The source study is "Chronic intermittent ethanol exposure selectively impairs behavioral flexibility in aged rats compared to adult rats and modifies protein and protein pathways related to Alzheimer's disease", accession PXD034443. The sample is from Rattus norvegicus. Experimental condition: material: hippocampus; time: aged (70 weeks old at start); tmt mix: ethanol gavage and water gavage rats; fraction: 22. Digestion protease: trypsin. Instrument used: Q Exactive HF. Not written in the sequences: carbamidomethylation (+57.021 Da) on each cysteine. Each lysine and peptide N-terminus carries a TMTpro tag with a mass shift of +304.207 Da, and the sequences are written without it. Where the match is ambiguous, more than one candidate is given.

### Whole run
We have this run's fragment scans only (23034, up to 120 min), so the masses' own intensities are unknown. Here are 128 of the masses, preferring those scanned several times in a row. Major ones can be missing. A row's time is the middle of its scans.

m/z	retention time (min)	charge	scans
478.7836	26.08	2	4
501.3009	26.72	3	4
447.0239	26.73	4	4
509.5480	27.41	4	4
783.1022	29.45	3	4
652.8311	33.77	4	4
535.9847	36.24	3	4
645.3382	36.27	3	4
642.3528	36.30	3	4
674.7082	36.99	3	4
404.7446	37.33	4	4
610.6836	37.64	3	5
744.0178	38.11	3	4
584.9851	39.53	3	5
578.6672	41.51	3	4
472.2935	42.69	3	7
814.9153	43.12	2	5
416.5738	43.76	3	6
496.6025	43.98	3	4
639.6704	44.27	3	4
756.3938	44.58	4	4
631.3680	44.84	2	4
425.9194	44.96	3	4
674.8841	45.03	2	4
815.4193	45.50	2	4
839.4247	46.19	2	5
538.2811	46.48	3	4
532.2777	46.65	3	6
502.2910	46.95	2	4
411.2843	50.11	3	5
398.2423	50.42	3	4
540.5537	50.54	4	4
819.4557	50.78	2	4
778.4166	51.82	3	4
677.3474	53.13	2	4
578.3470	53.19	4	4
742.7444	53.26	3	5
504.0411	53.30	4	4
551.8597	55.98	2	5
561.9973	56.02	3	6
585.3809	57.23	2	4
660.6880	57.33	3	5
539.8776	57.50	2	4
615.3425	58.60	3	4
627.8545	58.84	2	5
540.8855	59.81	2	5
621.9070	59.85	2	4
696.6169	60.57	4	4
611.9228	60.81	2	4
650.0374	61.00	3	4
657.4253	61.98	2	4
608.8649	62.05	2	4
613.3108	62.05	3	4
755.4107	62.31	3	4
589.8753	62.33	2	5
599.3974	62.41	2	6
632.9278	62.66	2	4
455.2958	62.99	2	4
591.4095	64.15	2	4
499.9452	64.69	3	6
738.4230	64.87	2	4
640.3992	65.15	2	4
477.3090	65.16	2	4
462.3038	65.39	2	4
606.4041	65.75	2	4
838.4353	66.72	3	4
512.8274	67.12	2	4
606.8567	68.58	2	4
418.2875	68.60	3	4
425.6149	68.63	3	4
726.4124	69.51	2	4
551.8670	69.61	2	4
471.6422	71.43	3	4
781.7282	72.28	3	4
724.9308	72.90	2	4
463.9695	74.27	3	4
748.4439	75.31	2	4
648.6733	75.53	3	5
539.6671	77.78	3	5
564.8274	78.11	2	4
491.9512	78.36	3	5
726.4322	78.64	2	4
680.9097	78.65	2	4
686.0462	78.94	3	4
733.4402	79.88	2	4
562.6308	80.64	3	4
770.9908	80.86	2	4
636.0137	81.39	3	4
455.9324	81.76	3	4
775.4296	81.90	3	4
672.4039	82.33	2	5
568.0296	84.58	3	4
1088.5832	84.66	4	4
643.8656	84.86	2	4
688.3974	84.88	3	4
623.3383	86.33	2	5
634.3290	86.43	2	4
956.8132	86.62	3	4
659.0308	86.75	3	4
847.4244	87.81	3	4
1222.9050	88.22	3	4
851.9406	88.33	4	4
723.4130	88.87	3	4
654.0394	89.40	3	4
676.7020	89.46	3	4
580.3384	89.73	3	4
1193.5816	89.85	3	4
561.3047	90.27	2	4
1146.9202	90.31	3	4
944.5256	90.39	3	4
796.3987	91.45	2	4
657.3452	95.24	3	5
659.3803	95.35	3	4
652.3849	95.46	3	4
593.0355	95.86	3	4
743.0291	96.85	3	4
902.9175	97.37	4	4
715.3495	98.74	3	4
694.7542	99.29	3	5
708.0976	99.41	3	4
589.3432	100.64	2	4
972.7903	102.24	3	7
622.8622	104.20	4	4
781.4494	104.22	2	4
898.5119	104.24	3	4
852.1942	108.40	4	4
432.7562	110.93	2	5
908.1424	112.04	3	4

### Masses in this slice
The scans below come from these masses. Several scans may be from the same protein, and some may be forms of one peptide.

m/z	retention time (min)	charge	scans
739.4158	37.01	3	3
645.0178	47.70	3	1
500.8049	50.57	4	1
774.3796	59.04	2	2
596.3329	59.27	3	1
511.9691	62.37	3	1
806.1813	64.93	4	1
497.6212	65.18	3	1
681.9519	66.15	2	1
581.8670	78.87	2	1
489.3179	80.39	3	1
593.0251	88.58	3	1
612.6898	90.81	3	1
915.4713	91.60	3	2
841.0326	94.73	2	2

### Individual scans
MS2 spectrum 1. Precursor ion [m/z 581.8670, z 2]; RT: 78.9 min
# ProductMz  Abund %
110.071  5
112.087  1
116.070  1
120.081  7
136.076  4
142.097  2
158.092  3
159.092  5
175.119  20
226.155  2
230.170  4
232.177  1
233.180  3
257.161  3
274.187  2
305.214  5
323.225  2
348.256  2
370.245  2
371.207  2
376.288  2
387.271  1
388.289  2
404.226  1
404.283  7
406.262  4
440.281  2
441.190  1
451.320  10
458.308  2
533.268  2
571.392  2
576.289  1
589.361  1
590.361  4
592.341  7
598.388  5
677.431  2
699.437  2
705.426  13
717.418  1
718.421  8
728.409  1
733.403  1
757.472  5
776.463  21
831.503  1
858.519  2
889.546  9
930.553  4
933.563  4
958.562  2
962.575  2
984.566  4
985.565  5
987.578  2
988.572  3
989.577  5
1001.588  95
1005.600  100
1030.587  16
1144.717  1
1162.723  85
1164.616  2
Suggested sequence: TWLALVR
Reliability: high
Source protein: Palmitoyl thioesterase CPT1C (Cpt1c, F1LN46)
Explained peaks:
y1 175.119
y2 274.187
y3 387.271
y4 458.308
y5 571.392
y6 757.472
b1 406.262
b2 592.341
b3 705.426
b4 776.463
b5 889.546
y1-NH3 158.092
y2-NH3 257.161
y3-NH3 370.245
a3 677.431
parent 1162.723
immonium R-NH3 112.087
immonium W 159.092
tag ion 305.214

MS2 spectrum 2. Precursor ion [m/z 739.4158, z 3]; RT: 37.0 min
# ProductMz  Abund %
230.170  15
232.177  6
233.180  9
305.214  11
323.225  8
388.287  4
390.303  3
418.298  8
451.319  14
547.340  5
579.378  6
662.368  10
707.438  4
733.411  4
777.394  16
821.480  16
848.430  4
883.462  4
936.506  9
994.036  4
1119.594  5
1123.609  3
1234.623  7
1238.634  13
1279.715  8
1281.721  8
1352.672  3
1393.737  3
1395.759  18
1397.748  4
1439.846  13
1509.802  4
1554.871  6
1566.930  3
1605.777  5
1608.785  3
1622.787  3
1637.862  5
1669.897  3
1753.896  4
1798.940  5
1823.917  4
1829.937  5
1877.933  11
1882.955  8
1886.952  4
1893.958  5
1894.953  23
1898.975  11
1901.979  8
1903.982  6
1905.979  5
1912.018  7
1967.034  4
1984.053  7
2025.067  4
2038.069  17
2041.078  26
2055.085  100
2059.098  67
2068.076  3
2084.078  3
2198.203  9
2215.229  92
Suggested sequence: LEDDAKDNQQK
Reliability: high
Source protein: Cytoplasmic dynein 1 heavy chain 1 (Dync1h1, P38650)
Explained peaks:
y1 451.319
y2 579.378
y3 707.438
y4 821.480
y5 936.506
y7 1439.846
y8 1554.871
y9 1669.897
y10 1798.940
b1 418.298
b2 547.340
b3 662.368
b4 777.394
b5 848.430
b7 1395.759
b8 1509.802
b9 1637.862
b10 2+ 883.462
a1 390.303
parent-H2O 3+ 733.411
tag ion 305.214

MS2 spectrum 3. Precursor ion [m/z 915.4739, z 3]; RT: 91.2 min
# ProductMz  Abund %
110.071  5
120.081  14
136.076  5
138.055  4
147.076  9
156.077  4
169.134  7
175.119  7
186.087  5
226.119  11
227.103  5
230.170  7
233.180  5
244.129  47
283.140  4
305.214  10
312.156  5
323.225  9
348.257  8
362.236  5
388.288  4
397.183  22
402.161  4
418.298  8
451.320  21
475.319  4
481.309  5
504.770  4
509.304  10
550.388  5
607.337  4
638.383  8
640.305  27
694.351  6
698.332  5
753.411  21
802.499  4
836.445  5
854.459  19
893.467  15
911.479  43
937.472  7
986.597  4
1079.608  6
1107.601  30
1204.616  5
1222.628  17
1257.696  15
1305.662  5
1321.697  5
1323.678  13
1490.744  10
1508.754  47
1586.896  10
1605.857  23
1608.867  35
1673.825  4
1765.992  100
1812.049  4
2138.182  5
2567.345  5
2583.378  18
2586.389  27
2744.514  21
Suggested sequence: LGYDTGPVDTQGVLSPSLPQGNPQ
Reliability: high
Source protein: B9 domain-containing protein 1 (B9d1, P0C5J2)
Explained peaks:
y1 147.076
y2 244.129
y6 640.305
y9 937.472
b1 418.298
b2 475.319
b3 638.383
b4 753.411
b5 854.459
b6 911.479
b8 1107.601
b9 1222.628
b10 1323.678
b12 1508.754
y2-H2O 226.119
y2-NH3 227.103
y4-H2O 397.183
b5-H2O 836.445
b6-H2O 893.467
b9-H2O 1204.616
b10-H2O 1305.662
b12-H2O 1490.744
a8 1079.608
int(QG) 186.087
int(PQG) 283.140
int(PVD) 312.156
int(DTQG) 402.161
immonium Y 136.076
tag ion 305.214

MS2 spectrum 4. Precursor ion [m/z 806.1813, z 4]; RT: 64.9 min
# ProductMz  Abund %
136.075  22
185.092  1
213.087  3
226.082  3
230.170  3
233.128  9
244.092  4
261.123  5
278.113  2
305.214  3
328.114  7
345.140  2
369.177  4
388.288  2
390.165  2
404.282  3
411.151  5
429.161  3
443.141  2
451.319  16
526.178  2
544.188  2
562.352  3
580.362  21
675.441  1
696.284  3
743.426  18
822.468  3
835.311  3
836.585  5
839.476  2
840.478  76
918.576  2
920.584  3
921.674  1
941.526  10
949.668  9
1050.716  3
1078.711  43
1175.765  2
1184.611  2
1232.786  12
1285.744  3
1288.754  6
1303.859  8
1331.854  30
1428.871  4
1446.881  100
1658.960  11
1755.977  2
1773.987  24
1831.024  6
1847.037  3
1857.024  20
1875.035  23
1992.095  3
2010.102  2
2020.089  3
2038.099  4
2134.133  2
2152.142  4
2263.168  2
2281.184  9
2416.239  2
Suggested sequence: VKIEPGVDPDDTYNETPYEK
Reliability: high
Source protein: Aminopeptidase B (Rnpep, O09175)
Explained peaks:
y1 451.319
y2 580.362
y3 743.426
y4 840.478
y5 941.526
y7 1184.611
b1 404.282
b2 836.585
b3 949.668
b4 1078.711
b5 1175.765
b6 1232.786
b7 1331.854
b8 1446.881
b10 1658.960
b11 1773.987
b12 1875.035
b13 2038.099
b14 2152.142
b15 2281.184
y2-H2O 562.352
y4-H2O 822.468
b8-H2O 1428.871
b11-H2O 1755.977
b12-H2O 1857.024
b13-H2O 2020.089
b14-H2O 2134.133
b15-H2O 2263.168
a3 921.674
a4 1050.716
a7 1303.859
a12 1847.037
a13 2010.102
int(DP-CO) 185.092
int(DP) 213.087
int(NE-H2O) 226.082
int(PY-CO) 233.128
int(NE) 244.092
int(PY) 261.123
int(YN) 278.113
int(DPD) 328.114
int(NET) 345.140
int(PGVD) 369.177
int(PYE) 390.165
int(PDDT) 429.161
int(DPDD) 443.141
int(KIE) 675.441
immonium Y 136.075
tag ion 305.214

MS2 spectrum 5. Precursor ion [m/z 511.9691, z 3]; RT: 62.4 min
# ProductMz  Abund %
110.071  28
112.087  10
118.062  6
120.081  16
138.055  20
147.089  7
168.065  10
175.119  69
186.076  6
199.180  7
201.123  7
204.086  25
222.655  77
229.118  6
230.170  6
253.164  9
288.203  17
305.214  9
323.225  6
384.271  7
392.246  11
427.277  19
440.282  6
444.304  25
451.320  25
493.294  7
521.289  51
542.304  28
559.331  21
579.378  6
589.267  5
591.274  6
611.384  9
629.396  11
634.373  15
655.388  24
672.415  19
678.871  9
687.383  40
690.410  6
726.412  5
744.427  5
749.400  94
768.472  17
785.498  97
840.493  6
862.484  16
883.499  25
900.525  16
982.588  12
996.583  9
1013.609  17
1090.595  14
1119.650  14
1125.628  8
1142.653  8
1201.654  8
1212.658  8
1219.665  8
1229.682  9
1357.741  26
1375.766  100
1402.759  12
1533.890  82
Suggested sequence: SEIDLLDIRR
Reliability: high
Source protein: Annexin A3 (Anxa3, P14669)
Explained peaks:
y1 175.119
y3 444.304
y3 2+ 222.655
y4 559.331
y5 672.415
y6 785.498
y7 900.525
y8 1013.609
y9 1142.653
b1 392.246
b2 521.289
b3 634.373
b4 749.400
b5 862.484
b7 1090.595
y3-NH3 427.277
y4-NH3 542.304
y5-NH3 655.388
y6-NH3 768.472
y7-NH3 883.499
y8-NH3 996.583
y9-NH3 1125.628
a2 493.294
parent 1533.890
int(ID-CO) 201.123
int(ID) 229.118
immonium R-NH3 112.087
tag ion 305.214

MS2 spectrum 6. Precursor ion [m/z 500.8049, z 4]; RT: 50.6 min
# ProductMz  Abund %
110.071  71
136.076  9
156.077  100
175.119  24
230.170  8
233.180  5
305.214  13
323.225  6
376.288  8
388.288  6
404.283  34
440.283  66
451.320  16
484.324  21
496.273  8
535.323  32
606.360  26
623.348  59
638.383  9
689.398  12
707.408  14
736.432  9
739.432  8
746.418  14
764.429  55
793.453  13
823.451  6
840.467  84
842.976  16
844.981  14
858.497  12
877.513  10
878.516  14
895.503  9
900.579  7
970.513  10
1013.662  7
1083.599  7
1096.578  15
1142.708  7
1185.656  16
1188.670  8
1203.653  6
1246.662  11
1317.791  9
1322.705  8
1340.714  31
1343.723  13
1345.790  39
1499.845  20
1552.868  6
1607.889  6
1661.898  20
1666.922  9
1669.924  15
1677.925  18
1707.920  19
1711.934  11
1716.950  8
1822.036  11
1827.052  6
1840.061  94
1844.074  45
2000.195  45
Suggested sequence: KYLESMRPVLR
Reliability: high
Source protein: Palmitoyl thioesterase CPT1C (Cpt1c, F1LN46)
Explained peaks:
y1 175.119
y4 484.324
y7 858.497
b2 900.579
b3 1013.662
b4 1142.708
y8-NH3 970.513
y9-NH3 1083.599
y10-NH3 1246.662
y10-H2O 2+ 623.348
b7-NH3 1499.845
parent 2000.195
immonium Y 136.076
tag ion 305.214

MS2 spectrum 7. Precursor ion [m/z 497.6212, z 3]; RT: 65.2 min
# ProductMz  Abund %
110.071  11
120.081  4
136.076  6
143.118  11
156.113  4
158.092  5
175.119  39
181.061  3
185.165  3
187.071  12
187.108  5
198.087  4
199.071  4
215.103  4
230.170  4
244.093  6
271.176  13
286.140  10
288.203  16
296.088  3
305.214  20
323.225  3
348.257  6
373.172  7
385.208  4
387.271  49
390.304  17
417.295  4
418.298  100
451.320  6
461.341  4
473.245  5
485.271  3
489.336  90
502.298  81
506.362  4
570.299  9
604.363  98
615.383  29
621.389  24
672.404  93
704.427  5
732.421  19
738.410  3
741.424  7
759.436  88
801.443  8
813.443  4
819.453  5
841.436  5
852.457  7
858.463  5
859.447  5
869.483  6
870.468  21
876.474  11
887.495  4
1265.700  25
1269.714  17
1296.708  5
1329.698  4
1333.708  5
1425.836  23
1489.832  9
Suggested sequence: LADQSGLDVIR
Reliability: high
Source protein: Large ribosomal subunit protein mL43 (Mrpl43, D3ZXF8)
Explained peaks:
y1 175.119
y2 288.203
y3 387.271
y4 502.298
y5 615.383
y6 672.404
y7 759.436
y8 887.495
b1 418.298
b2 489.336
b3 604.363
b4 732.421
b5 819.453
b6 876.474
y1-NH3 158.092
y2-NH3 271.176
y4-NH3 485.271
y7-H2O 741.424
y8-H2O 869.483
y8-NH3 870.468
b5-H2O 801.443
b6-H2O 858.463
b6-NH3 859.447
a1 390.304
a2 461.341
a4 704.427
int(AD) 187.071
int(DV-CO) 187.108
int(DV) 215.103
int(DQ) 244.093
int(GLD) 286.140
int(SGLD) 373.172
int(GLDV) 385.208
tag ion 305.214

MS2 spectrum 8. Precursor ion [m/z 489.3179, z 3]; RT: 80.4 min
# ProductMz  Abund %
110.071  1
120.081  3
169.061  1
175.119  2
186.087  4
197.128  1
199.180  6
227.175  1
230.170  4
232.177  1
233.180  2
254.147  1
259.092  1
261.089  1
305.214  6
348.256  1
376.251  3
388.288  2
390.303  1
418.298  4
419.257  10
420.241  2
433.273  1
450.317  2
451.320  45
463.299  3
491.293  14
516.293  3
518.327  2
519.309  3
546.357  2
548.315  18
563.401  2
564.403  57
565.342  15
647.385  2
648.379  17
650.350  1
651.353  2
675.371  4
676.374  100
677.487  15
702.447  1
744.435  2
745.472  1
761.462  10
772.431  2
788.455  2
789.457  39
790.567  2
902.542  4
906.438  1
Suggested sequence: WGQIILK
Reliability: high
Source protein: Aminopeptidase B (Rnpep, O09175)
Explained peaks:
y1 451.320
y2 564.403
y3 677.487
y4 790.567
b1 491.293
b2 548.315
b3 676.374
b4 789.457
b5 902.542
b4-NH3 772.431
a1 463.299
a3 648.379
a4 761.462
int(GQ) 186.087
int(II-CO) 199.180
int(II) 227.175
tag ion 305.214

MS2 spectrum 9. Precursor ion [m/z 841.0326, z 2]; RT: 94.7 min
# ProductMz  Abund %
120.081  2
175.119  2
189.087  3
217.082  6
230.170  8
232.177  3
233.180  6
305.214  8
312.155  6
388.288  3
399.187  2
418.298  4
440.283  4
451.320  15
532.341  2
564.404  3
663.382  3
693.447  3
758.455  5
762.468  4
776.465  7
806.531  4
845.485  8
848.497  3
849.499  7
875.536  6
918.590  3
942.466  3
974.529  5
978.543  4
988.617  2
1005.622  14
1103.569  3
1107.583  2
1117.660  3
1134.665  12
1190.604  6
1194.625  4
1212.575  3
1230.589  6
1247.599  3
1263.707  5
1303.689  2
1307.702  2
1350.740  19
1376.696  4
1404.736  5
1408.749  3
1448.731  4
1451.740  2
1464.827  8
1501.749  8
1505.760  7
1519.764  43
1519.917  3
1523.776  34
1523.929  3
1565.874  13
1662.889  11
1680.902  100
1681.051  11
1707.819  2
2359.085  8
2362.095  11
Suggested sequence: INMLVIELK
Reliability: fairly high
Source protein: Cytoplasmic dynein 1 heavy chain 1 (Dync1h1, P38650)
Explained peaks:
y1 451.320
y2 564.404
y3 693.447
y4 806.531
b1 418.298
b2 532.341
b3 663.382
b4 776.465
b5 875.536
b6 988.617
b7 1117.660
b4-H2O 758.455
parent 1681.051
tag ion 305.214

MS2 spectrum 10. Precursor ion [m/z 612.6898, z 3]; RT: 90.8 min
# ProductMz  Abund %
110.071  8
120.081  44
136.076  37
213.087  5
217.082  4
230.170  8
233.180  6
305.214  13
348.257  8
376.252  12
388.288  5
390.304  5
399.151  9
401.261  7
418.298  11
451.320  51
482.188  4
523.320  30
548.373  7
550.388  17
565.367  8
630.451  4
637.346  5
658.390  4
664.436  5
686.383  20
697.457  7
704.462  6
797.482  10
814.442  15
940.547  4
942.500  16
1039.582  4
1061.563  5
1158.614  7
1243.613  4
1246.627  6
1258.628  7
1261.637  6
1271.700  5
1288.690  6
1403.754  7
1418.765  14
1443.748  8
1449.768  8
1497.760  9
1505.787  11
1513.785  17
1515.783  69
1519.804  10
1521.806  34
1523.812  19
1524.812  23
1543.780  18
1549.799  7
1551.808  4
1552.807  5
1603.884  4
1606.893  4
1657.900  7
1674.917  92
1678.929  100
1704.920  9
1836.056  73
Suggested sequence: LFLTMEINPK plus a sodium ion in place of a proton (+21.982 Da), site not determined
Reliability: low
Source protein: a variant or close relative of Cytoplasmic dynein 1 heavy chain 1 (Dync1h1, P38650), if the peptide is right
Explained peaks:
y1 451.320
y2 548.373
y7 1158.614
y8 1271.700
y9 1418.765
b1 418.298
b2 565.367
b6 1061.563
b8 1288.690
a1 390.304
parent 1836.056
immonium F 120.081
tag ion 305.214

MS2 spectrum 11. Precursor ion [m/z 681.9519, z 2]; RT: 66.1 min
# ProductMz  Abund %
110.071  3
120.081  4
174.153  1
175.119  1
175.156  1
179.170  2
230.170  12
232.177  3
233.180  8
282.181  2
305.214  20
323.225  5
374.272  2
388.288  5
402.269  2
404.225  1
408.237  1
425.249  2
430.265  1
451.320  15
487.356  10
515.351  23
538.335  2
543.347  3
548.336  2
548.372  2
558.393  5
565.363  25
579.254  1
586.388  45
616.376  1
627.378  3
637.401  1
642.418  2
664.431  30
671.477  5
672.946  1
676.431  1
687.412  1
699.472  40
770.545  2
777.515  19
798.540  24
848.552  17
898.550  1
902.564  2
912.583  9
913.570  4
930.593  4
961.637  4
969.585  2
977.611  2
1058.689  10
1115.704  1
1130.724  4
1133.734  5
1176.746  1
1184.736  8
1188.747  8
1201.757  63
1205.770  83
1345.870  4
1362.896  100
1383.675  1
Suggested sequence: PLAIVNK
Reliability: high
Source protein: Cytoplasmic dynein 1 heavy chain 1 (Dync1h1, P38650)
Explained peaks:
y1 451.320
y2 565.363
y3 664.431
y4 777.515
y5 848.552
y6 961.637
b1 402.269
b2 515.351
b3 586.388
b4 699.472
b5 798.540
b6 912.583
y2-NH3 548.336
a1 374.272
a2 487.356
a3 558.393
a4 671.477
a5 770.545
parent-H2O 2+ 672.946
parent 1362.896
tag ion 305.214

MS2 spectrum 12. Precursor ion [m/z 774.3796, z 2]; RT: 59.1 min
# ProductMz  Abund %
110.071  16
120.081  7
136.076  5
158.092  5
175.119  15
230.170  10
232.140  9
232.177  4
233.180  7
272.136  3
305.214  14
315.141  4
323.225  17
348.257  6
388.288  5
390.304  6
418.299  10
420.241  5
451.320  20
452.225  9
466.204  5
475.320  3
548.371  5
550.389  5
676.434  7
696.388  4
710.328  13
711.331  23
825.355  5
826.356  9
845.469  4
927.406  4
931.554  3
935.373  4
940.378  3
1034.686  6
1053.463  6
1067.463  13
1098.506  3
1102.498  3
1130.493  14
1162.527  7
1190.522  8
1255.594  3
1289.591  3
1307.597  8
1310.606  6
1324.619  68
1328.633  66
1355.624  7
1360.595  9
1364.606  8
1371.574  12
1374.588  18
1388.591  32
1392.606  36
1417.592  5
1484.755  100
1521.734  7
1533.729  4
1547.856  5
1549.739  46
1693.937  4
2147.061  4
Suggested sequence: LGM[Oxidation]TDAFMEGR
Reliability: fairly high
Source protein: Serpin B6 (Serpinb6a, A0ABK0LM84)
Explained peaks:
y1 175.119
y2 232.140
y6 710.328
y7 825.355
b1 418.299
b2 475.320
y1-NH3 158.092
b6-CH4SO 845.469
b10-H2O 1355.624
a1 390.304
immonium F 120.081
tag ion 305.214

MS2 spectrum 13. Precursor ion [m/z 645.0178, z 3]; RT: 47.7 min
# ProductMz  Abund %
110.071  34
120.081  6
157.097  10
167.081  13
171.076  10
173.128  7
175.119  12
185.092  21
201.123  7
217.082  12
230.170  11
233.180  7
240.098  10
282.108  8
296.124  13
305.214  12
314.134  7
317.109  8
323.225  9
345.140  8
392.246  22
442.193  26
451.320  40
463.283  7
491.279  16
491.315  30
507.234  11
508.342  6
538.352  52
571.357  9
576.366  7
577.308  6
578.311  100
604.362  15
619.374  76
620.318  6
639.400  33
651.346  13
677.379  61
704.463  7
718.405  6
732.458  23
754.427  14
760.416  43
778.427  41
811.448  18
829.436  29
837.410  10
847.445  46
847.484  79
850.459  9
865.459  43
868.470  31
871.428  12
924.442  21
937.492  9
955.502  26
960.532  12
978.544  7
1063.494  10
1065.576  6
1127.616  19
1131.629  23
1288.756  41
Suggested sequence: SADVTSLSGGDTSK
Reliability: high
Source protein: Phosphatidylinositol 4-phosphate 3-kinase C2 domain-containing subunit alpha (Pik3c2a, D3ZTF6)
Explained peaks:
y1 451.320
y2 538.352
y3 639.400
y4 754.427
y5 811.448
y6 868.470
y7 955.502
b1 392.246
b2 463.283
b3 578.311
b4 677.379
b5 778.427
b6 865.459
b7 978.544
b8 1065.576
y6-H2O 850.459
y7-H2O 937.492
y10-NH3 2+ 620.318
b5-H2O 760.416
b6-H2O 847.445
b7-H2O 960.532
int(VT-CO) 173.128
int(VT) 201.123
int(DT) 217.082
int(SGGD) 317.109
tag ion 305.214

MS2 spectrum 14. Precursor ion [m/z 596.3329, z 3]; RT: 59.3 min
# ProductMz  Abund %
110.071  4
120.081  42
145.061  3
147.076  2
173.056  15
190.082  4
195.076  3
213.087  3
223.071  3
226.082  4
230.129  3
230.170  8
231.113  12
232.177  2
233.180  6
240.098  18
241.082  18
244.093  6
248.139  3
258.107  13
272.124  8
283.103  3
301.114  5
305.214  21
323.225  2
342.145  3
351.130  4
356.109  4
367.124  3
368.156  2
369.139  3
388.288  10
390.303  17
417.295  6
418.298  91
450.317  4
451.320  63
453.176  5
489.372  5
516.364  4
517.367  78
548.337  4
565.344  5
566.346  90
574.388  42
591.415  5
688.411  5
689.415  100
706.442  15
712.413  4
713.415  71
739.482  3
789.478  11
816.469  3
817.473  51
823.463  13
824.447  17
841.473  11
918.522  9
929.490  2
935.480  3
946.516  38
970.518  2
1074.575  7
Suggested sequence: LVGDQEQFDK
Reliability: high
Source protein: Aminopeptidase B (Rnpep, O09175)
Explained peaks:
y1 451.320
y2 566.346
y3 713.415
y4 841.473
y5 970.518
b1 418.298
b2 517.367
b3 574.388
b4 689.415
b5 817.473
b6 946.516
b7 1074.575
y2-H2O 548.337
y4-H2O 823.463
y4-NH3 824.447
b6-NH3 929.490
a1 390.303
a2 489.372
a5 789.478
a6 918.522
int(GD-CO) 145.061
int(GD) 173.056
int(QE-H2O) 240.098
int(DQ) 244.093
int(QE) 258.107
int(VGD) 272.124
int(GDQ) 301.114
immonium F 120.081
tag ion 305.214

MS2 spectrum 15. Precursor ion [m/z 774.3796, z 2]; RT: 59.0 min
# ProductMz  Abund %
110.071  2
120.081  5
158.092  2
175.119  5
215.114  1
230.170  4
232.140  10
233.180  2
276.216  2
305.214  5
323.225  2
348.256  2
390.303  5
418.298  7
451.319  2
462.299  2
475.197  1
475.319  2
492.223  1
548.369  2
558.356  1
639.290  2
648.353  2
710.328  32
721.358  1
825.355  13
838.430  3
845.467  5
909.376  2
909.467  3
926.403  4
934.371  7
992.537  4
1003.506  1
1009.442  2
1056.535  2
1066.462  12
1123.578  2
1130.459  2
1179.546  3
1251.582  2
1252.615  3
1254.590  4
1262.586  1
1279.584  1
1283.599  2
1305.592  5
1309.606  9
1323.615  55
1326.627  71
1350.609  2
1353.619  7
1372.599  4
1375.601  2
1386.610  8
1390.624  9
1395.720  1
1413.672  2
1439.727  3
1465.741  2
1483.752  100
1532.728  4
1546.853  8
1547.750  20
The same precursor as scan 12 and at about the same time. The peaks in common include scan 12's b1, b2, y1, y2, y6 and y7.
Suggested sequence: LGM[Oxidation]TDAFMEGR
Reliability: high
Source protein: Serpin B6 (Serpinb6a, A0ABK0LM84)
Explained peaks:
y1 175.119
y2 232.140
y4 492.223
y5 639.290
y6 710.328
y7 825.355
y8 926.403
y10 1130.459
b1 418.298
b2 475.319
b5 838.430
b6 909.467
b7 1056.535
y1-NH3 158.092
y2-NH3 215.114
y4-NH3 475.197
y8-NH3 909.376
y9-CH4SO 1009.442
y10-CH4SO 1066.462
b3-CH4SO 558.356
b6-CH4SO 845.467
b7-CH4SO 992.537
b8-CH4SO 1123.578
b9-CH4SO 1252.615
a1 390.303
parent 1547.750
immonium F 120.081
tag ion 305.214

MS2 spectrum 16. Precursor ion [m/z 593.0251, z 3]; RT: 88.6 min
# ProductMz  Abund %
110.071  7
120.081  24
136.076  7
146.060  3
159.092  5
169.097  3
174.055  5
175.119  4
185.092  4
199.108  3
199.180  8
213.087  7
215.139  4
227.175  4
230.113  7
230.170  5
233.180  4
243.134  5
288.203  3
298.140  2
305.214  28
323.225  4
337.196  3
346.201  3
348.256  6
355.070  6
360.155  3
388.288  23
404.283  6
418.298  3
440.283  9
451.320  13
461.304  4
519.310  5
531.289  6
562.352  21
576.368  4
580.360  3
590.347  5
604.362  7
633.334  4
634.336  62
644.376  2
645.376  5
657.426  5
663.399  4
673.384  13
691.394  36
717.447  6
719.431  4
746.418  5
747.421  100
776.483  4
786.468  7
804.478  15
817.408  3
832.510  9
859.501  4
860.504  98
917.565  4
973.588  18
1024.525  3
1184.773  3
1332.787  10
Suggested sequence: VDDLLIIE[Dehydrated]EK
Reliability: low
Next best: VDDLLIIEE[Dehydrated]K, low
Source protein: Cytoplasmic dynein 1 heavy chain 1 (Dync1h1, P38650)
Explained peaks, taking the likeliest candidate:
y1 451.320
y2 580.360
y3 691.394
y3 2+ 346.201
y4 804.478
y5 917.565
b1 404.283
b2 519.310
b3 634.336
b4 747.421
b5 860.504
b6 973.588
y2-H2O 562.352
y3-H2O 673.384
y3-H2O 2+ 337.196
y4-H2O 786.468
a5 832.510
int(LL-CO) 199.180
int(LL) 227.175
tag ion 305.214

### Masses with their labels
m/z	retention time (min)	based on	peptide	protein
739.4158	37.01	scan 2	LEDDAKDNQQK	Dync1h1
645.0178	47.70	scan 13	SADVTSLSGGDTSK	Pik3c2a
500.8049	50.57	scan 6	KYLESMRPVLR	Cpt1c
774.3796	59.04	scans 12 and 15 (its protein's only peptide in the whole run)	LGM[Oxidation]TDAFMEGR	Serpinb6a (rests on one peptide)
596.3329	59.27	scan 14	LVGDQEQFDK	Rnpep
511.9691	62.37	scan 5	SEIDLLDIRR	Anxa3
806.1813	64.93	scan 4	VKIEPGVDPDDTYNETPYEK	Rnpep
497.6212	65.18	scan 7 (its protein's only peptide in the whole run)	LADQSGLDVIR	Mrpl43 (rests on one peptide)
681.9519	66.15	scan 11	PLAIVNK	Dync1h1
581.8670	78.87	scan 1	TWLALVR	Cpt1c
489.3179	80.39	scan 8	WGQIILK	Rnpep
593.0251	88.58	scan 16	VDDLLIIE[Dehydrated]EK (site uncertain)	Dync1h1
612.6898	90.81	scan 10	LFLTMEINPK, carrying a sodium ion in place of a proton (+21.982 Da) at an undetermined site (uncertain)	a variant or close relative of Dync1h1, if the peptide is right
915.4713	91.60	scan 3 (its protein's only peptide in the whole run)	LGYDTGPVDTQGVLSPSLPQGNPQ	B9d1 (rests on one peptide)
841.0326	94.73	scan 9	INMLVIELK	Dync1h1

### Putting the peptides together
- Scans 1 and 6: 2 peptides of Palmitoyl thioesterase CPT1C (Cpt1c, F1LN46). These scans cover residues 149-155 and 185-195 of its 801 residues.
- Scans 2, 9, 11 and 16: 4 peptides of Cytoplasmic dynein 1 heavy chain 1 (Dync1h1, P38650). These scans cover residues 759-765, 845-854, 1394-1402 and 3417-3427 of its 4644 residues. Scan 10 may belong here too.
- Scans 4, 8 and 14: 3 peptides of Aminopeptidase B (Rnpep, O09175). These scans cover residues 397-416, 427-436 and 575-581 of its 650 residues.